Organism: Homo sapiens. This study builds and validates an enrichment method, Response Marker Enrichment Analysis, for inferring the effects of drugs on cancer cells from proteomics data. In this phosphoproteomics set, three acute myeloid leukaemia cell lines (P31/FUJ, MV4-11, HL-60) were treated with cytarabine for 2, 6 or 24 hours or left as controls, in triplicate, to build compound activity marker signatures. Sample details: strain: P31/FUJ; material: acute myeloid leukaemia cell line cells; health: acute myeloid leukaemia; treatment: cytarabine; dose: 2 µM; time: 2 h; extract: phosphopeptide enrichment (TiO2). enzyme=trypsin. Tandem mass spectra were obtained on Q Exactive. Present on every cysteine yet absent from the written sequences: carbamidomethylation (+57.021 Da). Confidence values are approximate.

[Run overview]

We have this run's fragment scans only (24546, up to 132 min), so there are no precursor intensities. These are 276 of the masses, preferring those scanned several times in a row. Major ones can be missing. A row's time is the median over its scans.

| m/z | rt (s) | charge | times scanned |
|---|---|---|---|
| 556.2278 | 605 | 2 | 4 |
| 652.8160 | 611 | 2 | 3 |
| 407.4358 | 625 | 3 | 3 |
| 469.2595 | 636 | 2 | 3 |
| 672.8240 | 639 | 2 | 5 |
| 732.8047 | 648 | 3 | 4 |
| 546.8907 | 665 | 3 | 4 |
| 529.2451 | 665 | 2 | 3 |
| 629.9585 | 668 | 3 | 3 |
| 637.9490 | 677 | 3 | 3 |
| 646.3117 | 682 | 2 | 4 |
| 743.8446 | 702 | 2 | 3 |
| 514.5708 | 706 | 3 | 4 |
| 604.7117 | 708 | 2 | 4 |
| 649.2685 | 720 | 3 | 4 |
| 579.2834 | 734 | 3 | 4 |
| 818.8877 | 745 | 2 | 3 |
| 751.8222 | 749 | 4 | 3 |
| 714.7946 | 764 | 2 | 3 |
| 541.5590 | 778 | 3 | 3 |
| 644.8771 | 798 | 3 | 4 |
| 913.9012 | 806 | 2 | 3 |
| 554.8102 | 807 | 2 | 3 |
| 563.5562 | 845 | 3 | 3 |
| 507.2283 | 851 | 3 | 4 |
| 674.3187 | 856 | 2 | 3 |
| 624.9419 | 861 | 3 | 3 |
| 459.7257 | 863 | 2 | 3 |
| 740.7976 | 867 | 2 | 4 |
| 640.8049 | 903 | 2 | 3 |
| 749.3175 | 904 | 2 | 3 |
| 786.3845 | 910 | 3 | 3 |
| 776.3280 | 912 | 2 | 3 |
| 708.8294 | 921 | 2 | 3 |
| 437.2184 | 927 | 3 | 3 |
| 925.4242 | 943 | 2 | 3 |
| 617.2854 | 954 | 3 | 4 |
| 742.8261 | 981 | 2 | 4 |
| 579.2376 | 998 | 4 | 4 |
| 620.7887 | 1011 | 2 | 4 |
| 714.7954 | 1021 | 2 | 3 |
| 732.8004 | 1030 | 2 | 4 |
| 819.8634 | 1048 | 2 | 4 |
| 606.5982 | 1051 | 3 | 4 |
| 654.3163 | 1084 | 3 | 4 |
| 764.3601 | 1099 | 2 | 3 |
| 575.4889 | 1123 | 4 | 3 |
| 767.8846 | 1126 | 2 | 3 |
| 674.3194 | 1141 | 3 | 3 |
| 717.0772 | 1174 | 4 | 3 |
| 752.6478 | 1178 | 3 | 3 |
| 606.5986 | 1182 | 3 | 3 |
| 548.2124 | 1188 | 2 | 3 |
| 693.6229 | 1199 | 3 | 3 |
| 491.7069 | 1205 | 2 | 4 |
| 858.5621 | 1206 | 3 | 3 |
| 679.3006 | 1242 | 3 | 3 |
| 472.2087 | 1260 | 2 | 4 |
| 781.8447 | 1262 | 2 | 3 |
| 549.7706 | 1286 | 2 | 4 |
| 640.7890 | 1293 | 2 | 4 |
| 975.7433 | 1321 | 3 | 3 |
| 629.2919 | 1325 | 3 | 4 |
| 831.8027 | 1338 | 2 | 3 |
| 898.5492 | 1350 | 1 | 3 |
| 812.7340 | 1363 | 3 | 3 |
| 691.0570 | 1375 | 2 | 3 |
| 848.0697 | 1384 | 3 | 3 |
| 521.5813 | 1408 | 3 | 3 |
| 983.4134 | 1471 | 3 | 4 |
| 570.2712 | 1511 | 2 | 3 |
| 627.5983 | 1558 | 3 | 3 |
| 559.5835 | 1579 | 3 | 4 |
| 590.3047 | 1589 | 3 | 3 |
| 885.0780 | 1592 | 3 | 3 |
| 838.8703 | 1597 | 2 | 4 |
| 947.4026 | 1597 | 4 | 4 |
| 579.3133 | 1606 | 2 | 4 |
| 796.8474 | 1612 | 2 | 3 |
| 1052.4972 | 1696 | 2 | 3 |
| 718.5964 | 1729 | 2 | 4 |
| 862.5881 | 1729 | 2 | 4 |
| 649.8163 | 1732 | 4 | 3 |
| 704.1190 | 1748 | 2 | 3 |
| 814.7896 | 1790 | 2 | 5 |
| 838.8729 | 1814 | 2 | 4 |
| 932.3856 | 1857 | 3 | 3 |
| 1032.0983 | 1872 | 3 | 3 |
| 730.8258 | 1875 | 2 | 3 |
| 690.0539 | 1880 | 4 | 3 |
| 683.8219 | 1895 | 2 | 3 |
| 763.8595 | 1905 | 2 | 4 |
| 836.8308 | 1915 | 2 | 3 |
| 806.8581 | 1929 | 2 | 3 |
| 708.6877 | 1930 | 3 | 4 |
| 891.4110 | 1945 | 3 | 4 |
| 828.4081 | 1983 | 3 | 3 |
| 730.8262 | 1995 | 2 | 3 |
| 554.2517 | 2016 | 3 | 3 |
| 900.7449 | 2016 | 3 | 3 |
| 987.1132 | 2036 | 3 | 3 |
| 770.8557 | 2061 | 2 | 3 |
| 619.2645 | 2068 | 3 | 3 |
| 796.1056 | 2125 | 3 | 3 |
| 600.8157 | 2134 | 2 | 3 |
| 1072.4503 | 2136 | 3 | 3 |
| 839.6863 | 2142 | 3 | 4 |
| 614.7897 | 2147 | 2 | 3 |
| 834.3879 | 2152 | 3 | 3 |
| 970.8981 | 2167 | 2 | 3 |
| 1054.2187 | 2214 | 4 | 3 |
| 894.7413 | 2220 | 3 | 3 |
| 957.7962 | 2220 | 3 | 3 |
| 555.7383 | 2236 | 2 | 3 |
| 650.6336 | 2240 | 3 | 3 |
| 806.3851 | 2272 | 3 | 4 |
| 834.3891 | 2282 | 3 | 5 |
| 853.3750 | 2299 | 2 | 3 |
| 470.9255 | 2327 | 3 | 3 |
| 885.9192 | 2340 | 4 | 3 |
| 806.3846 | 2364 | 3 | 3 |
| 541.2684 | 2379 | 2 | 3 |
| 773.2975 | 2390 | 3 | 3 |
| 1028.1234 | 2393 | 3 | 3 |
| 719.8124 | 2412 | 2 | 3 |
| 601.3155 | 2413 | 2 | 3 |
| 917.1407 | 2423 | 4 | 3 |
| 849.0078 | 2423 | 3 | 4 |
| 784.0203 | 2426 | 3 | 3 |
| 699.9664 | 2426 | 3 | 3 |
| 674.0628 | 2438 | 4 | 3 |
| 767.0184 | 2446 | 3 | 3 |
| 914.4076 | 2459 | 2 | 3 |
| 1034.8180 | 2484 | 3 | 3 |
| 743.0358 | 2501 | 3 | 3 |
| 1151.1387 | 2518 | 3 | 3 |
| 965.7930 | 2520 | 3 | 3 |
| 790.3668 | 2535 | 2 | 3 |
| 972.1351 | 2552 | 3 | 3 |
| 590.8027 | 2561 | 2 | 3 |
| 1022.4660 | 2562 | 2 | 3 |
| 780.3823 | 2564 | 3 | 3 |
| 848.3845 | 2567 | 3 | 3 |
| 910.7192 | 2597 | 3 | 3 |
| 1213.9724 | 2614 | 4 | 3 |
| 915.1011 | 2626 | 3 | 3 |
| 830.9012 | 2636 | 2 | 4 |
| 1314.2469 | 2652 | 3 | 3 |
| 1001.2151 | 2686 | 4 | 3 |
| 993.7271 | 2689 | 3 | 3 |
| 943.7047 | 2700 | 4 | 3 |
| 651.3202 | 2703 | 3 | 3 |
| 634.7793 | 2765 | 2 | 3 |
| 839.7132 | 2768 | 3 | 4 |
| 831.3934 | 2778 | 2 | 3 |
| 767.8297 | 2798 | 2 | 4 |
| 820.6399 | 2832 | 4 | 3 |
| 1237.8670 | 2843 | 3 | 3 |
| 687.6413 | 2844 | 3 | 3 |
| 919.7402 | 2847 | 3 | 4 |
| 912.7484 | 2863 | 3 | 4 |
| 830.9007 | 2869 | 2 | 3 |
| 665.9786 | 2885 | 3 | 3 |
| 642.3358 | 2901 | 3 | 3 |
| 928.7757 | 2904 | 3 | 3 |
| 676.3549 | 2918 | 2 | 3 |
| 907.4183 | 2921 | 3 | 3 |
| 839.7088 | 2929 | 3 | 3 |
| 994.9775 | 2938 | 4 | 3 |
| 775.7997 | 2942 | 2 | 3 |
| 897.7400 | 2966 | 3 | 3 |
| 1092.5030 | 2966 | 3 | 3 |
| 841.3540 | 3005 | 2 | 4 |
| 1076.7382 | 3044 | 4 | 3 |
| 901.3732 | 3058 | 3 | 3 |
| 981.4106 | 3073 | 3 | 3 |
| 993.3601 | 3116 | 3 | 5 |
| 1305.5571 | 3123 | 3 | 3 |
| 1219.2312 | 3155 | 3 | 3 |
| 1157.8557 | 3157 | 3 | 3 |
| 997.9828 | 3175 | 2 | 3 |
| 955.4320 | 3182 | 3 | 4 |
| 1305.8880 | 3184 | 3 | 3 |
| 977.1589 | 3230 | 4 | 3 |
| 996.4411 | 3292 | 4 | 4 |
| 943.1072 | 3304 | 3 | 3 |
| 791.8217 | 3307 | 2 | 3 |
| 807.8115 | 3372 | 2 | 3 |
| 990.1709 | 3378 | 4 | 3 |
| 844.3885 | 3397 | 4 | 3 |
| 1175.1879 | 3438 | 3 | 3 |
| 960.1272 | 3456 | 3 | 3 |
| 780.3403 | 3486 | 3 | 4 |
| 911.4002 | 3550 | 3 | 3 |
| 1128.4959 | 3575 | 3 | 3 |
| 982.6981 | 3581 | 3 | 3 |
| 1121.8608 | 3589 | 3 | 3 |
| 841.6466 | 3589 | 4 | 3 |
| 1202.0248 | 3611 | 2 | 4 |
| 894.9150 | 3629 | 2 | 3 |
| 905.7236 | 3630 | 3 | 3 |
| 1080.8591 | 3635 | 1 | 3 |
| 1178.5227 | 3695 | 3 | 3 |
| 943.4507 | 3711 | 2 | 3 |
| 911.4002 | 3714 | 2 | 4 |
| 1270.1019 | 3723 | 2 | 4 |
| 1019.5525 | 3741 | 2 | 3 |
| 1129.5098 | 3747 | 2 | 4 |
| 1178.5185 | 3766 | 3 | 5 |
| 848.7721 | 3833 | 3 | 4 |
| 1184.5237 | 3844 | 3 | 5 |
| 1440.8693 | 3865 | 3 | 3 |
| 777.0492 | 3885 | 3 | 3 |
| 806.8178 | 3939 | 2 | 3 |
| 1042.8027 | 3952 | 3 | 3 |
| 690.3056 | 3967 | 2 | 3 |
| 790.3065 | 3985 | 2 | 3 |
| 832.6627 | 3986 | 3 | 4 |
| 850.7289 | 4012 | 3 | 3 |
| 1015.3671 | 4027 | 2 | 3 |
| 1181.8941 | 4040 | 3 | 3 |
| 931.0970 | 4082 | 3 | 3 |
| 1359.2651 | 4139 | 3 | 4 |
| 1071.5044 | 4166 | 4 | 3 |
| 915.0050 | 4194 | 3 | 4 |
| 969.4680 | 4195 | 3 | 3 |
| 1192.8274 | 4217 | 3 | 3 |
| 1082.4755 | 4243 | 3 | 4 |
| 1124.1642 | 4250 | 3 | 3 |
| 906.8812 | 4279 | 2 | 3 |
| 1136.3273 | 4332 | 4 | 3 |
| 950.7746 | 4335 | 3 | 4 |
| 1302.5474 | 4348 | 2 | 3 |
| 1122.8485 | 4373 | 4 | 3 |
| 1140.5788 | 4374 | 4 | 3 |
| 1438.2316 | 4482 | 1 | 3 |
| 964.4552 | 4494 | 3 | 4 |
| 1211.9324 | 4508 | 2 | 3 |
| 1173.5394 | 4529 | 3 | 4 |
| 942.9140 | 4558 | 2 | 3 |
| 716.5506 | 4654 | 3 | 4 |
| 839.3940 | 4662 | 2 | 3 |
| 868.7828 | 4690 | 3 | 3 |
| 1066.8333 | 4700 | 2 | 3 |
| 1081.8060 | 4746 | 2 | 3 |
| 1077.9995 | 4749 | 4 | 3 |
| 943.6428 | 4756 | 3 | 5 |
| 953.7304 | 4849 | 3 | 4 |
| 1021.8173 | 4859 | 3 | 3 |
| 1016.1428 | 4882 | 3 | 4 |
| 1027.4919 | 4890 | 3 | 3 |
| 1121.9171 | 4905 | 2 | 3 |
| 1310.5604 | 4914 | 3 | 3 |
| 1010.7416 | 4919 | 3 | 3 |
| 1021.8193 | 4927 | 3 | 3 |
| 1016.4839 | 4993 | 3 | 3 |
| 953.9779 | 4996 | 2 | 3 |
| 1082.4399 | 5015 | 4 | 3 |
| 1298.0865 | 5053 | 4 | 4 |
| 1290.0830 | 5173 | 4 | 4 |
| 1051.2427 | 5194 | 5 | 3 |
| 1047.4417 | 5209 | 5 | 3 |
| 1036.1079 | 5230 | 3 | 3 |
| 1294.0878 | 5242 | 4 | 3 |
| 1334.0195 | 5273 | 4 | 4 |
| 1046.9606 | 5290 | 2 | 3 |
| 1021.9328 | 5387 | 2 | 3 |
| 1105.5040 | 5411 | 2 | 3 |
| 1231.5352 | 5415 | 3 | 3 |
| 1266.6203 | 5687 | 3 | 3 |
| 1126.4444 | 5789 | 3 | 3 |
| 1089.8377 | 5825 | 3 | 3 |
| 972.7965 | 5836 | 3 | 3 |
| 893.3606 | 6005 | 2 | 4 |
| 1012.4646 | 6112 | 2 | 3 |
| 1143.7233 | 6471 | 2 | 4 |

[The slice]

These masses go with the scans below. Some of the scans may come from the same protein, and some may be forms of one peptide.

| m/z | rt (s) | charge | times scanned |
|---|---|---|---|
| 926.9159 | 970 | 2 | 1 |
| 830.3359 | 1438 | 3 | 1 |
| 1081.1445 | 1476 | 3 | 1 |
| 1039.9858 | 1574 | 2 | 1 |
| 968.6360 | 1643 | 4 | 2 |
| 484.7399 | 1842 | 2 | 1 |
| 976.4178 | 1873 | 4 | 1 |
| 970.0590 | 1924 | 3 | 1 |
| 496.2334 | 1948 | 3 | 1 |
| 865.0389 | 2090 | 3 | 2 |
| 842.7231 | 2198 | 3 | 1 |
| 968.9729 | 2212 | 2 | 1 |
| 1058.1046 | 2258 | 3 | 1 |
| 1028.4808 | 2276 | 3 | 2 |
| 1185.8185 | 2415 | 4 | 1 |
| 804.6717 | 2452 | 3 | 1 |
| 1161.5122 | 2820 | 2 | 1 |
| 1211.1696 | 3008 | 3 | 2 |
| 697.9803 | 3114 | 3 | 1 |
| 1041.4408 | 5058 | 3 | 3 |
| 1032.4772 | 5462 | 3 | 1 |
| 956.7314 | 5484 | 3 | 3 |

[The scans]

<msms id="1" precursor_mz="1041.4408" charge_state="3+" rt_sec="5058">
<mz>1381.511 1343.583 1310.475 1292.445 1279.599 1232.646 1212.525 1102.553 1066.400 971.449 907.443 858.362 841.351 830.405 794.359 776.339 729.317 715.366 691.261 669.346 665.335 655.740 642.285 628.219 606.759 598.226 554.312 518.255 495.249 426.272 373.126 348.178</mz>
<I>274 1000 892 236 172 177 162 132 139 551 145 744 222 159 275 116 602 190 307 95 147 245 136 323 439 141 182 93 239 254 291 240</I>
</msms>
Labelled peaks:
mz,ion
1343.583,y11
1310.475,b12
858.362,y7
729.317,y6
971.449,y8
794.359,y7-CH4SO
1381.511,b13
426.272,b5
495.249,y4
1292.445,b12-H2O
841.351,y7-NH3
1212.525,b12-H3PO4
907.443,y8-CH4SO
1066.400,b10
642.285,y5
669.346,b7
Best candidate: AALGLQDS[Phospho]DDEDAAVDIDEQIESM[Oxidation]FNSK
Est. probability: 90%

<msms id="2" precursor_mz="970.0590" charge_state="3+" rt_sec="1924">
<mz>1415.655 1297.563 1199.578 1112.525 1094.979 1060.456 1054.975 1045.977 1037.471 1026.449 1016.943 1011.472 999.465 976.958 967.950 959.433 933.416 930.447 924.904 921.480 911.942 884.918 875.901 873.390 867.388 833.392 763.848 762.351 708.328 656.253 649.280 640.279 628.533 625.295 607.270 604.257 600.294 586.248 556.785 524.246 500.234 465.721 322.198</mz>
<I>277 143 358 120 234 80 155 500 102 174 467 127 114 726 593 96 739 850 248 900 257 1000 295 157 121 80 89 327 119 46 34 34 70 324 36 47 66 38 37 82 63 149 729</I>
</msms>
Labelled peaks:
mz,ion
884.918,y16-H3PO4(2+)
930.447,y8
976.958,y18-H3PO4(2+)
1016.943,y18-H2O(2+)
1199.578,y11-H3PO4
762.351,y6
625.295,y5
1415.655,y13-H3PO4
924.904,y16-H2O(2+)
465.721,y8(2+)
1297.563,y11
708.328,y13-H3PO4(2+)
999.465,y9-H3PO4
524.246,y4
1060.456,y19-H3PO4(2+)
833.392,y7
600.294,y11-H3PO4(2+)
500.234,y9-H3PO4(2+)
604.257,b6
586.248,b6-H2O
556.785,y10-H3PO4(2+)
640.279,y11-H2O(2+)
649.280,y11(2+)
Best candidate: VDSSTNSS[Phospho]PSPQQSESLS[Phospho]PAHTSDFR
Est. probability: 65%
Competing matches: VDSSTNSSPS[Phospho]PQQSESLS[Phospho]PAHTSDFR, probability 30%
Same sequence; the site is what is uncertain.

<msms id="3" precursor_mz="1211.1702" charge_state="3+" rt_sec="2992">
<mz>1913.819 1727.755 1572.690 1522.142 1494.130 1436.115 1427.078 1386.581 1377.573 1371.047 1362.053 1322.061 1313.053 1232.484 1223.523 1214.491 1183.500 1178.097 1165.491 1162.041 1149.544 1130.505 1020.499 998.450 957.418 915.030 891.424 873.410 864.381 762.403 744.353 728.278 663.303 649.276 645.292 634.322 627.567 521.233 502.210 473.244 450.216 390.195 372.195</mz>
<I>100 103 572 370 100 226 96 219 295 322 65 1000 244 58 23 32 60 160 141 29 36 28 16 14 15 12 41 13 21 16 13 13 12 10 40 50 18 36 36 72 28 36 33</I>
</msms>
Labelled peaks:
mz,ion
1322.061,b23-H3PO4(2+)
1572.690,y28-H3PO4(2+)
1522.142,y27-H3PO4(2+)
1371.047,b23(2+)
1436.115,y25-H3PO4(2+)
1386.581,b13-H2O
1165.491,y20-H3PO4(2+)
1727.755,y15-H3PO4
1913.819,y16-H3PO4
1427.078,y24-NH3(2+)
473.244,b4-H2O
1362.053,y23-H2O(2+)
634.322,y6
891.424,b8
645.292,b6-H2O
521.233,y5
390.195,b3
1149.544,y10
372.195,b3-H2O
1214.491,y20(2+)
864.381,y15-H3PO4(2+)
762.403,y7
1020.499,y9
957.418,y16-H3PO4(2+)
873.410,b8-H2O
744.353,b7-H2O
663.303,b6
Best candidate: EFITGDVEPTDAESEWHS[Phospho]ENEEEEKLAGDMK
Est. probability: 90%

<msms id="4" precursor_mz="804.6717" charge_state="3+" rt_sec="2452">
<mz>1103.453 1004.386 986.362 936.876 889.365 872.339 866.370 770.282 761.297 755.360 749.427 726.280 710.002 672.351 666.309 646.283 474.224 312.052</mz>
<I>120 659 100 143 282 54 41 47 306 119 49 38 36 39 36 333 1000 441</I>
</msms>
Labelled peaks:
mz,ion
474.224,y4
1004.386,y9
646.283,y6
761.297,y7
889.365,y8
1103.453,y10
986.362,y9-H2O
872.339,y8-NH3
726.280,y13(2+)
666.309,PLPEDN internal
Best candidate: LT[Phospho]PLPEDNSM[Oxidation]NVDQDGDPSDR isolated at M+1
Est. probability: 60%
Competing matches: LTPLPEDNS[Phospho]M[Oxidation]NVDQDGDPSDR isolated at M+1, probability 25%
Same sequence; the site is what is uncertain.

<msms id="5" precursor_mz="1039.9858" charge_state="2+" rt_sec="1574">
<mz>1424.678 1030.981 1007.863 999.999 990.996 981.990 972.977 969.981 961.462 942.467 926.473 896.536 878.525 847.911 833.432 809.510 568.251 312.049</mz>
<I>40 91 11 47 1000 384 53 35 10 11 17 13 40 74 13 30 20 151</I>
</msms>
Labelled peaks:
mz,ion
990.996,prec-H3PO4(2+)
1030.981,prec-H2O(2+)
878.525,y8-H3PO4
809.510,y7
568.251,b5-H2O
926.473,y17-H3PO4(2+)
833.432,y16-H3PO4(2+)
Best candidate: EWNGVVSESDS[Phospho]PVKRPGR
Est. probability: 25%
Competing matches: EWNGVVSES[Phospho]DSPVKRPGR, probability 20%; EWNGVVS[Phospho]ESDSPVKRPGR, probability 15%
Same sequence; the site is what is uncertain.

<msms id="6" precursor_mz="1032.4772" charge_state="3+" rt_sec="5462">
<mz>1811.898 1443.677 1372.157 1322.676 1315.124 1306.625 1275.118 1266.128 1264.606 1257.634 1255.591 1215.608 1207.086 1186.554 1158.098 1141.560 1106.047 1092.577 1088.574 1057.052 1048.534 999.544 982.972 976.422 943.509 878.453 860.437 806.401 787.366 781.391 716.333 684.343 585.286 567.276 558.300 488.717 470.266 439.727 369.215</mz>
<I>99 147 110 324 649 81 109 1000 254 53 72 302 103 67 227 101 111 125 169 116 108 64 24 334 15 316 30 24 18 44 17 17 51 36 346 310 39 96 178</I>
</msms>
Labelled peaks:
mz,ion
1315.124,y25-H3PO4(2+)
558.300,y6
976.422,y10
878.453,y10-H3PO4
488.717,y10(2+)
1264.606,y24-H3PO4(2+)
369.215,b4
1088.574,y12-H3PO4
1106.047,y21-H3PO4(2+)
1048.534,y20-H3PO4(2+)
1207.086,y23-H3PO4(2+)
1141.560,y22-H3PO4(2+)
1811.898,b17-H3PO4
439.727,y10-H3PO4(2+)
1255.591,y13-H3PO4
1186.554,y12
585.286,b6
781.391,y9-H3PO4
470.266,b5
567.276,b6-H2O
806.401,b15-H2O(2+)
787.366,b8
716.333,b7
684.343,y8-H3PO4
Best candidate: [Acetyl]-AAAITDMADLEELSRLS[Phospho]PLPPGS[Phospho]PGSAAR
Est. probability: 80%
Competing matches: [Acetyl]-AAAITDMADLEELS[Phospho]RLSPLPPGS[Phospho]PGSAAR, probability 10%
Same sequence; the site is what is uncertain.

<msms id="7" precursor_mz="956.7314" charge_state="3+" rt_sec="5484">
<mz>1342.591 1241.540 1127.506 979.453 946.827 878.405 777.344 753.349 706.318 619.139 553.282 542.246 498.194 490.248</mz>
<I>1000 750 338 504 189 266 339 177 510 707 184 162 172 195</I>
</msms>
Labelled peaks:
mz,ion
1342.591,y11
1241.540,y10
706.318,y5
979.453,y8
777.344,y6
878.405,y7
490.248,y3
542.246,PESEV internal
Best candidate: [Acetyl]-AADS[Phospho]EPESEVFEITDFTTASEWER
Est. probability: 60%
Competing matches: [Acetyl]-AADSEPES[Phospho]EVFEITDFTTASEWER, probability 30%
Same sequence; the site is what is uncertain.

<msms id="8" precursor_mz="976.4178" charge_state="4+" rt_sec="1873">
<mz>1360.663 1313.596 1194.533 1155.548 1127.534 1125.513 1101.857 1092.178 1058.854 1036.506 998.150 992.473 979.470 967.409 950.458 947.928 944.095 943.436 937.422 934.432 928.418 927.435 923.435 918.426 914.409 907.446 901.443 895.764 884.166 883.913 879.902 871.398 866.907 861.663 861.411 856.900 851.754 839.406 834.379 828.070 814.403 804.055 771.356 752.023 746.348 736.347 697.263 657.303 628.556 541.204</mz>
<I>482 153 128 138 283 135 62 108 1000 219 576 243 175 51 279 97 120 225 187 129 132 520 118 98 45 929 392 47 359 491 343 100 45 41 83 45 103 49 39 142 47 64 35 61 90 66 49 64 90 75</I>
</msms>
Labelled peaks:
mz,ion
907.446,y27(3+)
998.150,y30(3+)
1360.663,y27(2+)
901.443,y8
879.902,y17(2+)
1127.534,y22(2+)
937.422,y18(2+)
1313.596,y12
1125.513,y10
928.418,y18-H2O(2+)
871.398,y17-NH3(2+)
736.347,y14(2+)
804.055,y23(3+)
657.303,y12(2+)
752.023,y22(3+)
814.403,y7
771.356,y15-NH3(2+)
Best candidate: SS[Phospho]SCES[Phospho]LGSQPAAARPPSVDSLSSASTSHSENSVHTK
Est. probability: 15%
Competing matches: SSS[Phospho]CES[Phospho]LGSQPAAARPPSVDSLSSASTSHSENSVHTK, probability 15%; SS[Phospho]S[Phospho]CESLGSQPAAARPPSVDSLSSASTSHSENSVHTK, probability 10%; S[Phospho]SSCES[Phospho]LGSQPAAARPPSVDSLSSASTSHSENSVHTK, probability 5%
Same sequence; the site is what is uncertain.

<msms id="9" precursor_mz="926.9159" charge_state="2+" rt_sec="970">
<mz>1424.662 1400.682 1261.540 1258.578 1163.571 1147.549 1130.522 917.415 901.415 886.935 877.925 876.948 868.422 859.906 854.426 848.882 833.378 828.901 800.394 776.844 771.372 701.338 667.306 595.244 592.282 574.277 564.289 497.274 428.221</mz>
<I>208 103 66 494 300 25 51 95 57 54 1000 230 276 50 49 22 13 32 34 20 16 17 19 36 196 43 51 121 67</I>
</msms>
Labelled peaks:
mz,ion
877.925,prec-H3PO4(2+)
1258.578,b13
1163.571,y11-H3PO4
1424.662,b15-H3PO4
592.282,b7
497.274,y5-H3PO4
1261.540,y11
901.415,b10
1130.522,b12
564.289,a7
854.426,y8-H3PO4
574.277,b7-H2O
595.244,y5
776.844,y14(2+)
667.306,PPDTQQ internal
771.372,y15-H3PO4(2+)
Best candidate: GVGSGPHPPDTQQPS[Phospho]PSK
Est. probability: 80%
Competing matches: GVGSGPHPPDTQQPSPS[Phospho]K, probability 10%
Same sequence; the site is what is uncertain.

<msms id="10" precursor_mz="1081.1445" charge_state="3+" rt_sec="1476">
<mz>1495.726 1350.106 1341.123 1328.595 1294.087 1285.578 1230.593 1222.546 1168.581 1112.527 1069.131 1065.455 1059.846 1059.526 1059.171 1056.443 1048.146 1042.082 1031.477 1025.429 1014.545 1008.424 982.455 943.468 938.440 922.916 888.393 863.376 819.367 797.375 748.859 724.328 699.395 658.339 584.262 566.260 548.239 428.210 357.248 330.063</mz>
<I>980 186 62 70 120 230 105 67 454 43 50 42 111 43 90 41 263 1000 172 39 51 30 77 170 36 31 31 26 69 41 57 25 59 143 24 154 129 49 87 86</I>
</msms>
Labelled peaks:
mz,ion
1048.146,prec-H3PO4(3+)
1350.106,b25-H2O(2+)
1294.087,y24-H3PO4(2+)
357.248,y3
1328.595,y12
819.367,b14(2+)
1222.546,b22(2+)
699.395,y7-H3PO4
1014.545,y10-H3PO4
428.210,b4
1112.527,y10
797.375,y7
1056.443,b9
922.916,y18-H3PO4(2+)
584.262,b10-NH3(2+)
Best candidate: EANLQQNEEKNHSDSSTSESEVSSVS[Phospho]PLK isolated at M+1
Est. probability: 55%
Competing matches: EANLQQNEEKNHSDSSTSESEVS[Phospho]SVSPLK isolated at M+1, probability 20%; EANLQQNEEKNHSDSSTSESEVSS[Phospho]VSPLK isolated at M+1, probability 15%
Same sequence; the site is what is uncertain.

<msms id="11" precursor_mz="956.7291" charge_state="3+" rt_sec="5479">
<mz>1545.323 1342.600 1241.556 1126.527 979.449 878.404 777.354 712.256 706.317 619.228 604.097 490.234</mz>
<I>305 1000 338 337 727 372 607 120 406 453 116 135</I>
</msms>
Labelled peaks:
mz,ion
1342.600,y11
979.449,y8
777.354,y6
706.317,y5
878.404,y7
1241.556,y10
1126.527,y9
490.234,y3
Best candidate: [Acetyl]-AADS[Phospho]EPESEVFEITDFTTASEWER
Est. probability: 45%
Competing matches: [Acetyl]-AADSEPES[Phospho]EVFEITDFTTASEWER, probability 45%
Same sequence; the site is what is uncertain.

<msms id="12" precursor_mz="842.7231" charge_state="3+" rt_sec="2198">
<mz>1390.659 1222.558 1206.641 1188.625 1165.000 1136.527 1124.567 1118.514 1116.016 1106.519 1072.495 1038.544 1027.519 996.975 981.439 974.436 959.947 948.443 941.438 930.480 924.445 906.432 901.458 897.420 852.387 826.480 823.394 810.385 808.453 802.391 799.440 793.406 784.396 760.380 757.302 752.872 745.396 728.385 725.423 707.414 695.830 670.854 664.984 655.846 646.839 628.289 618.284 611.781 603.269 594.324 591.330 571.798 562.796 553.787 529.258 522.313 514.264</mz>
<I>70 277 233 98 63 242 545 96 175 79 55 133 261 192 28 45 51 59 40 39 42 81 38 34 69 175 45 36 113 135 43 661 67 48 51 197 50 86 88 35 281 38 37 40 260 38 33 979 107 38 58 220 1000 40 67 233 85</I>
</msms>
Labelled peaks:
mz,ion
562.796,y10-H3PO4(2+)
611.781,y10(2+)
1124.567,y10-H3PO4
695.830,y12(2+)
1222.558,y10
1027.519,y9-H3PO4
646.839,y12-H3PO4(2+)
1136.527,b10
522.313,y4
1206.641,b12-H3PO4
752.872,y14-H3PO4(2+)
826.480,b8-H3PO4
1038.544,b10-H3PO4
603.269,y10-NH3(2+)
1118.514,b10-H2O
725.423,b7-H3PO4
728.385,y6-H3PO4
514.264,y9-H3PO4(2+)
906.432,b8-H2O
1390.659,y12
852.387,y15(2+)
591.330,y5-H3PO4
823.394,b7
799.440,y7-H3PO4
924.445,b8
930.480,y8-H3PO4
897.420,y7
Best candidate: AKS[Phospho]ELTLTPDPAPPMAHS[Phospho]PLHR
Est. probability: 70%
Competing matches: AKSELT[Phospho]LTPDPAPPMAHS[Phospho]PLHR, probability 20%
Same sequence; the site is what is uncertain.

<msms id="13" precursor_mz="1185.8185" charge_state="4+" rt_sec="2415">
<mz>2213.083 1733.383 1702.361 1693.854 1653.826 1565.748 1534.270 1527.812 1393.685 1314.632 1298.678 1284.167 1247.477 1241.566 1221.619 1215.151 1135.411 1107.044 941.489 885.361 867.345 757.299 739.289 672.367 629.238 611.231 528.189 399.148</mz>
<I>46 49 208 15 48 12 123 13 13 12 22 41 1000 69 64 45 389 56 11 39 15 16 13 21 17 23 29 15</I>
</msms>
Labelled peaks: -
Best candidate: not identified

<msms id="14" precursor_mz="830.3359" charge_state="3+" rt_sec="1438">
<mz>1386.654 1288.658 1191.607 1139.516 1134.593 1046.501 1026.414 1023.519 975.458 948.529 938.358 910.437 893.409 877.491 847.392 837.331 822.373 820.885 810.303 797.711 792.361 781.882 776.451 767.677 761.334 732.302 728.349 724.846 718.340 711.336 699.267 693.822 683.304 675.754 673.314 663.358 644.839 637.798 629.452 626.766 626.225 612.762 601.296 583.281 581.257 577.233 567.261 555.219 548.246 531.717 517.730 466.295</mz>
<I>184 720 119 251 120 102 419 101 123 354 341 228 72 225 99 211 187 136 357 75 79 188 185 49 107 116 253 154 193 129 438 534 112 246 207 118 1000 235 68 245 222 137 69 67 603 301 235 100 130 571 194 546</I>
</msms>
Labelled peaks:
mz,ion
699.267,y7
1026.414,y10
810.303,y8-NH3
938.358,y9-NH3
577.233,b10-H3PO4(2+)
1139.516,y11
675.754,b11(2+)
626.766,b11-H3PO4(2+)
626.225,b10(2+)
732.302,b12(2+)
683.304,b12-H3PO4(2+)
555.219,y5
792.361,y15-NH3(2+)
601.296,y7-H3PO4
Best candidate: [Gln->pyro-Glu]-QESCS[Phospho]PHHPQVLAQQGSGSS[Phospho]PK
Est. probability: 35%
Competing matches: [Gln->pyro-Glu]-QESCS[Phospho]PHHPQVLAQQGSGS[Phospho]SPK, probability 10%; [Gln->pyro-Glu]-QES[Phospho]CSPHHPQVLAQQGSGSS[Phospho]PK, probability 5%
Same sequence; the site is what is uncertain.

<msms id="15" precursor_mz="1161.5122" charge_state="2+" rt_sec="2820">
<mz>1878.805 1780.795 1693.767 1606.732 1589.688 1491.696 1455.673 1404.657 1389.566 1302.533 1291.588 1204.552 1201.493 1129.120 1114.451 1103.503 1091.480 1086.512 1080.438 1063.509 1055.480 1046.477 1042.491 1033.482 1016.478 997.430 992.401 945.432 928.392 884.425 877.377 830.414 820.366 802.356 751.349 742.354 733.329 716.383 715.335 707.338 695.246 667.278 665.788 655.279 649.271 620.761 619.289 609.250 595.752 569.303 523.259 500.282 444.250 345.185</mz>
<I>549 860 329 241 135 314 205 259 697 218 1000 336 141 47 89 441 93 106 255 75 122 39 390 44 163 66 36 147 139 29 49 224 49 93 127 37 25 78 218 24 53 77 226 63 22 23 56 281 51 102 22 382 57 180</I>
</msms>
Labelled peaks:
mz,ion
1291.588,y12-H3PO4
1780.795,y17-H3PO4
1389.566,y12
1878.805,y17
1103.503,b12-H2O
500.282,y4
1204.552,y11-H3PO4
1693.767,y16-H3PO4
1491.696,y14-H3PO4
1404.657,y13-H3PO4
1606.732,y15-H3PO4
830.414,y7-H3PO4
715.335,b8-H2O
1302.533,y11
1016.478,y9-H3PO4
945.432,y8-H3PO4
1201.493,y10
928.392,y7
1589.688,y14
569.303,y5-H3PO4
802.356,b9-H2O
1114.451,y9
716.383,y6-H3PO4
667.278,y5
444.250,b5
820.366,b9
1033.482,y20-H3PO4(2+)
733.329,b8
649.271,y5-H2O
Best candidate: SASVVSSDSISTSADNFS[Phospho]PDLR
Est. probability: 99%

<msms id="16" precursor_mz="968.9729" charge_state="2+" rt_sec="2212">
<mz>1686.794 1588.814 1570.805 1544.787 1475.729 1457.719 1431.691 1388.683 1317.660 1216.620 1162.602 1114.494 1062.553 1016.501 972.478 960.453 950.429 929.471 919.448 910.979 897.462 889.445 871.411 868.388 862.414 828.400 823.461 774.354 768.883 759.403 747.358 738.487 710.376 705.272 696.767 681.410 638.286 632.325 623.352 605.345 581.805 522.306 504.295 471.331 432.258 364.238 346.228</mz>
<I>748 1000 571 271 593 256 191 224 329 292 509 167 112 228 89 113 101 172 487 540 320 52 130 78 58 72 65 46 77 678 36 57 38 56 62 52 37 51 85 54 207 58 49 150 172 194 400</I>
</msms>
Labelled peaks:
mz,ion
1588.814,y16-H3PO4
1686.794,y16
759.403,y7
1475.729,y15-H3PO4
346.228,b3-H2O
1317.660,y13-H3PO4
1216.620,y12-H3PO4
1016.501,y10-H3PO4
1388.683,y14-H3PO4
364.238,b3
929.471,y9-H3PO4
432.258,y4
1114.494,y10
960.453,prec-NH3(2+)
623.352,b6
823.461,b8
522.306,b5
605.345,b6-H2O
504.295,b5-H2O
710.376,b7
Best candidate: HIISATSLSTS[Phospho]PTELGSR
Est. probability: 90%

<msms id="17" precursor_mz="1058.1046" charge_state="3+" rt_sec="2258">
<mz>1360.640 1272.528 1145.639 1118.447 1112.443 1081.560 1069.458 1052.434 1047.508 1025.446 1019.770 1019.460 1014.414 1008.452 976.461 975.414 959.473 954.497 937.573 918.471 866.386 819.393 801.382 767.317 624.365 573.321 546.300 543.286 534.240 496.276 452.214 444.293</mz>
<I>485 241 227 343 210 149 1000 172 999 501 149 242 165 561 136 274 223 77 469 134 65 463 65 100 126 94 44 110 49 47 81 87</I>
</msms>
Labelled peaks:
mz,ion
1047.508,b9
1025.446,prec-H3PO4(3+)
1360.640,b12
819.393,b7
1112.443,y9-H3PO4
1052.434,prec-NH3(3+)
1014.414,y17-H3PO4(2+)
918.471,b8
801.382,b7-H2O
534.240,y4
546.300,b4
Best candidate: REFITGDVEPTDAESEWHS[Phospho]ENEEEEK
Est. probability: 80%
Competing matches: REFITGDVEPTDAES[Phospho]EWHSENEEEEK, probability 10%
Same sequence; the site is what is uncertain.

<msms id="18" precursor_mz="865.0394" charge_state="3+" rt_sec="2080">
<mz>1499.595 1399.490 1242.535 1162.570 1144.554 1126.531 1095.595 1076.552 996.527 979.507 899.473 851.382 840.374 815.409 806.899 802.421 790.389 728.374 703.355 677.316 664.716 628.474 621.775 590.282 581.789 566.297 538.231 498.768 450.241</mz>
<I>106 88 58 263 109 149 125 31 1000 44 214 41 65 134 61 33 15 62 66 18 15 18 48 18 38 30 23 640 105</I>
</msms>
Labelled peaks:
mz,ion
996.527,y8
498.768,y8(2+)
899.473,y7
1126.531,y20-H3PO4(2+)
1095.595,y9
450.241,y7(2+)
703.355,y5
979.507,y8-NH3
802.421,y6
566.297,y4
664.716,b11(2+)
Best candidate: NEDS[Phospho]DEDEEKGAVVPPVHDIYR
Est. probability: 90%

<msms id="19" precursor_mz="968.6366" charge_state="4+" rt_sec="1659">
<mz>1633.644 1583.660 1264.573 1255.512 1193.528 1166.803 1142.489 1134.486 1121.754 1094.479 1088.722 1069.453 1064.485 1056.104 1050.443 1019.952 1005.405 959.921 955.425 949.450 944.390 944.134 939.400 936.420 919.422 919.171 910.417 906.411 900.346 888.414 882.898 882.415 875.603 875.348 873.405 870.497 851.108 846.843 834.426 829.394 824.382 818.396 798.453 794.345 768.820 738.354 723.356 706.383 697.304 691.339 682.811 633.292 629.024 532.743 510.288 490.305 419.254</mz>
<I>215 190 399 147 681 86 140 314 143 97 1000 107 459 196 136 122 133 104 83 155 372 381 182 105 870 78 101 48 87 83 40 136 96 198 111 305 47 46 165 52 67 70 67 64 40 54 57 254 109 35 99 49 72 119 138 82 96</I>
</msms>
Labelled peaks:
mz,ion
1193.528,y11
1064.485,y10
1264.573,y12
944.134,prec-H3PO4(4+)
944.390,prec-H3PO4(4+) 13C
706.383,y7
875.348,y16-NH3(2+)
834.426,y8
949.450,y9
1255.512,b21-H3PO4(2+)
510.288,b4
532.743,y10(2+)
697.304,y13(2+)
419.254,y4
490.305,y5
Best candidate: FKPHPSNMMS[Phospho]KLSS[Phospho]EDEEEDEAEDDQSEASGKK
Est. probability: 20%
Competing matches: FKPHPSNMMS[Phospho]KLS[Phospho]SEDEEEDEAEDDQSEASGKK, probability 20%; FKPHPSNMMSKLS[Phospho]S[Phospho]EDEEEDEAEDDQSEASGKK, probability 15%; FKPHPS[Phospho]NMMS[Phospho]KLSSEDEEEDEAEDDQSEASGKK, probability 10%
Same sequence; the site is what is uncertain.

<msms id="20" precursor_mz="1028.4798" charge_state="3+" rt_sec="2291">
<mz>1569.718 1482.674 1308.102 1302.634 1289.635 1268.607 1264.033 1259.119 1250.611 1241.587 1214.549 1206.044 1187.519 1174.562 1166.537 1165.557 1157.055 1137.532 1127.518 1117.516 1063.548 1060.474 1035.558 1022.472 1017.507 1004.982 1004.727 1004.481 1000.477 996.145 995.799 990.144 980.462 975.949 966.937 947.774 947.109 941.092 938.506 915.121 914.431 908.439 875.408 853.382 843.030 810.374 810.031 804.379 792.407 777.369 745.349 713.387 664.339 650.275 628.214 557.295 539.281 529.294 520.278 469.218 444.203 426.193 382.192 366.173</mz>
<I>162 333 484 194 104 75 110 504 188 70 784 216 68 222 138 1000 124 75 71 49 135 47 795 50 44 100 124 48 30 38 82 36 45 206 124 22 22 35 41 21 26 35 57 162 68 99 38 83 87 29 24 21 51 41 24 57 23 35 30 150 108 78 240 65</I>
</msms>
Labelled peaks:
mz,ion
1035.558,y9
1259.119,y22-H3PO4(2+)
1308.102,y22(2+)
382.192,b3
975.949,b17-H3PO4(2+)
1302.634,y23-H3PO4(2+)
469.218,b4
792.407,y14-H3PO4(2+)
995.799,prec-H3PO4(3+)
1187.519,b10
664.339,PPQQNV internal
1022.472,y17(2+)
938.506,y8
713.387,y6
Best candidate: MIHSPQMSQFQSLTHQS[Phospho]PPQQNVQPK
Est. probability: 80%
Competing matches: MIHSPQMSQFQSLT[Phospho]HQSPPQQNVQPK, probability 5%
Same sequence; the site is what is uncertain.

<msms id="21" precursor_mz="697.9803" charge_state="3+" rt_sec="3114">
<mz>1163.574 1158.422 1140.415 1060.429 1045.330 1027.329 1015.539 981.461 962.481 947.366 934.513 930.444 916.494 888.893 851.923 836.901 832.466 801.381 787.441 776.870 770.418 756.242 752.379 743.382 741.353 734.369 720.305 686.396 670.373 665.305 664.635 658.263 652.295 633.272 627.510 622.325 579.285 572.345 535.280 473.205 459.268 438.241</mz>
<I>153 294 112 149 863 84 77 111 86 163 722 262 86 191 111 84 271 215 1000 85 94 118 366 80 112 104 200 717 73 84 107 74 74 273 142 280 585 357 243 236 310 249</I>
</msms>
Labelled peaks:
mz,ion
787.441,y7
1045.330,b9
934.513,y8
686.396,y6
572.345,y5
459.268,y4
1158.422,b10
947.366,b9-H3PO4
1060.429,b10-H3PO4
756.242,b6
1140.415,b10-H2O
770.418,y7-NH3
916.494,y8-H2O
1027.329,b9-H2O
658.263,b6-H3PO4
Best candidate: KDS[Phospho]DTESSDLFTNLNLGR
Est. probability: 55%
Competing matches: KDSDT[Phospho]ESSDLFTNLNLGR, probability 20%; KDSDTES[Phospho]SDLFTNLNLGR, probability 10%
Same sequence; the site is what is uncertain.

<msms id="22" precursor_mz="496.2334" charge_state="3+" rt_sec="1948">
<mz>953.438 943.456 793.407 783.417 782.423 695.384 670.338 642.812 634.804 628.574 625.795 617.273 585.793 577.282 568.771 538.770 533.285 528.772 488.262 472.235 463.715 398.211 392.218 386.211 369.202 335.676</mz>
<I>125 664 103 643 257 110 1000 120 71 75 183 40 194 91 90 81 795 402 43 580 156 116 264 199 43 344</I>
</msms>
Labelled peaks:
mz,ion
670.338,y5
533.285,y4
943.456,y7
783.417,y6
472.235,y7(2+)
528.772,y8(2+)
335.676,y5(2+)
392.218,y6(2+)
386.211,y3
585.793,y9(2+)
463.715,y7-NH3(2+)
642.812,y10(2+)
577.282,y9-NH3(2+)
Best candidate: DSNNLCLHFNPR
Est. probability: 99%

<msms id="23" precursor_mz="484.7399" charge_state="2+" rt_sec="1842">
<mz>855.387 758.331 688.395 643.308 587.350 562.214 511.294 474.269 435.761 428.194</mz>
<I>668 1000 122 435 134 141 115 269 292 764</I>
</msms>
Labelled peaks:
mz,ion
758.331,y6
428.194,y7(2+)
855.387,y7
643.308,y5
562.214,PDGYE internal
Best candidate: LPDGYEFK
Est. probability: 80%

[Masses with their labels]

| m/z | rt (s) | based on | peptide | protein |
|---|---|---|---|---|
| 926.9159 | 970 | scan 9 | GVGSGPHPPDTQQPS[Phospho]PSK (site uncertain) | TNS3 |
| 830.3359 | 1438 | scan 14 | [Gln->pyro-Glu]-QESCS[Phospho]PHHPQVLAQQGSGSS[Phospho]PK (only a guess) | ZNF687, if the peptide is right |
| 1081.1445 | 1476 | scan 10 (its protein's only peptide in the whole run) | EANLQQNEEKNHSDSSTSESEVSSVS[Phospho]PLK isolated at M+1 (site uncertain) | PPP4R2 (rests on one peptide) |
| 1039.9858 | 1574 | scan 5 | EWNGVVSESDS[Phospho]PVKRPGR (only a guess) | LIG1, if the peptide is right |
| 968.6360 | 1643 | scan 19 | FKPHPSNMMS[Phospho]KLSS[Phospho]EDEEEDEAEDDQSEASGKK (only a guess) | NGDN, if the peptide is right |
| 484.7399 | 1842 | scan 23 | LPDGYEFK (uncertain) | LGALS1, if the peptide is right |
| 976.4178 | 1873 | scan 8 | SS[Phospho]SCES[Phospho]LGSQPAAARPPSVDSLSSASTSHSENSVHTK (only a guess) | MTMR2, if the peptide is right |
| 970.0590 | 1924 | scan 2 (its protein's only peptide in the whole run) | VDSSTNSS[Phospho]PSPQQSESLS[Phospho]PAHTSDFR (site uncertain) | BCL7B (rests on one peptide) |
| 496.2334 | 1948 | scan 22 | DSNNLCLHFNPR | LGALS1 |
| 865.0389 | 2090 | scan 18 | NEDS[Phospho]DEDEEKGAVVPPVHDIYR | CSTF3 |
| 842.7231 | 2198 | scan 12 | AKS[Phospho]ELTLTPDPAPPMAHS[Phospho]PLHR (site uncertain) | SPHK2 |
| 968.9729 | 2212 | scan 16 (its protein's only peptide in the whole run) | HIISATSLSTS[Phospho]PTELGSR | PRRC2B (rests on one peptide) |
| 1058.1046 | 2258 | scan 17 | REFITGDVEPTDAESEWHS[Phospho]ENEEEEK (site uncertain) | NAP1L4 |
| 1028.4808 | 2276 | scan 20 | MIHSPQMSQFQSLTHQS[Phospho]PPQQNVQPK (site uncertain) | BRD4 |
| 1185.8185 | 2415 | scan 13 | not assigned | - |
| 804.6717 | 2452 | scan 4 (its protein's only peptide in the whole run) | LT[Phospho]PLPEDNSM[Oxidation]NVDQDGDPSDR isolated at M+1 (site uncertain) | PRKDC (rests on one peptide) |
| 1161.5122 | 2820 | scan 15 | SASVVSSDSISTSADNFS[Phospho]PDLR | MTMR2 |
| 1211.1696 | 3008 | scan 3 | EFITGDVEPTDAESEWHS[Phospho]ENEEEEKLAGDMK | NAP1L4 |
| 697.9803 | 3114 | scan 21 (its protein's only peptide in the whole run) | KDS[Phospho]DTESSDLFTNLNLGR (site uncertain) | ZNF330 (rests on one peptide) |
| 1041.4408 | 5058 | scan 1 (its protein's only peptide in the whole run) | AALGLQDS[Phospho]DDEDAAVDIDEQIESM[Oxidation]FNSK | DDX46 (rests on one peptide) |
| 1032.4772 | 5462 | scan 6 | [Acetyl]-AAAITDMADLEELSRLS[Phospho]PLPPGS[Phospho]PGSAAR (site uncertain) | AEBP2 |
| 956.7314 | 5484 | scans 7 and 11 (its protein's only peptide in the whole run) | [Acetyl]-AADS[Phospho]EPESEVFEITDFTTASEWER (site uncertain) | RAB3GAP1 (rests on one peptide) |

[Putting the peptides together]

- Scans 3 and 17: 2 peptides of Nucleosome assembly protein 1-like 4 (NAP1L4, Q99733). These scans cover residues 107-138 of its 375 residues.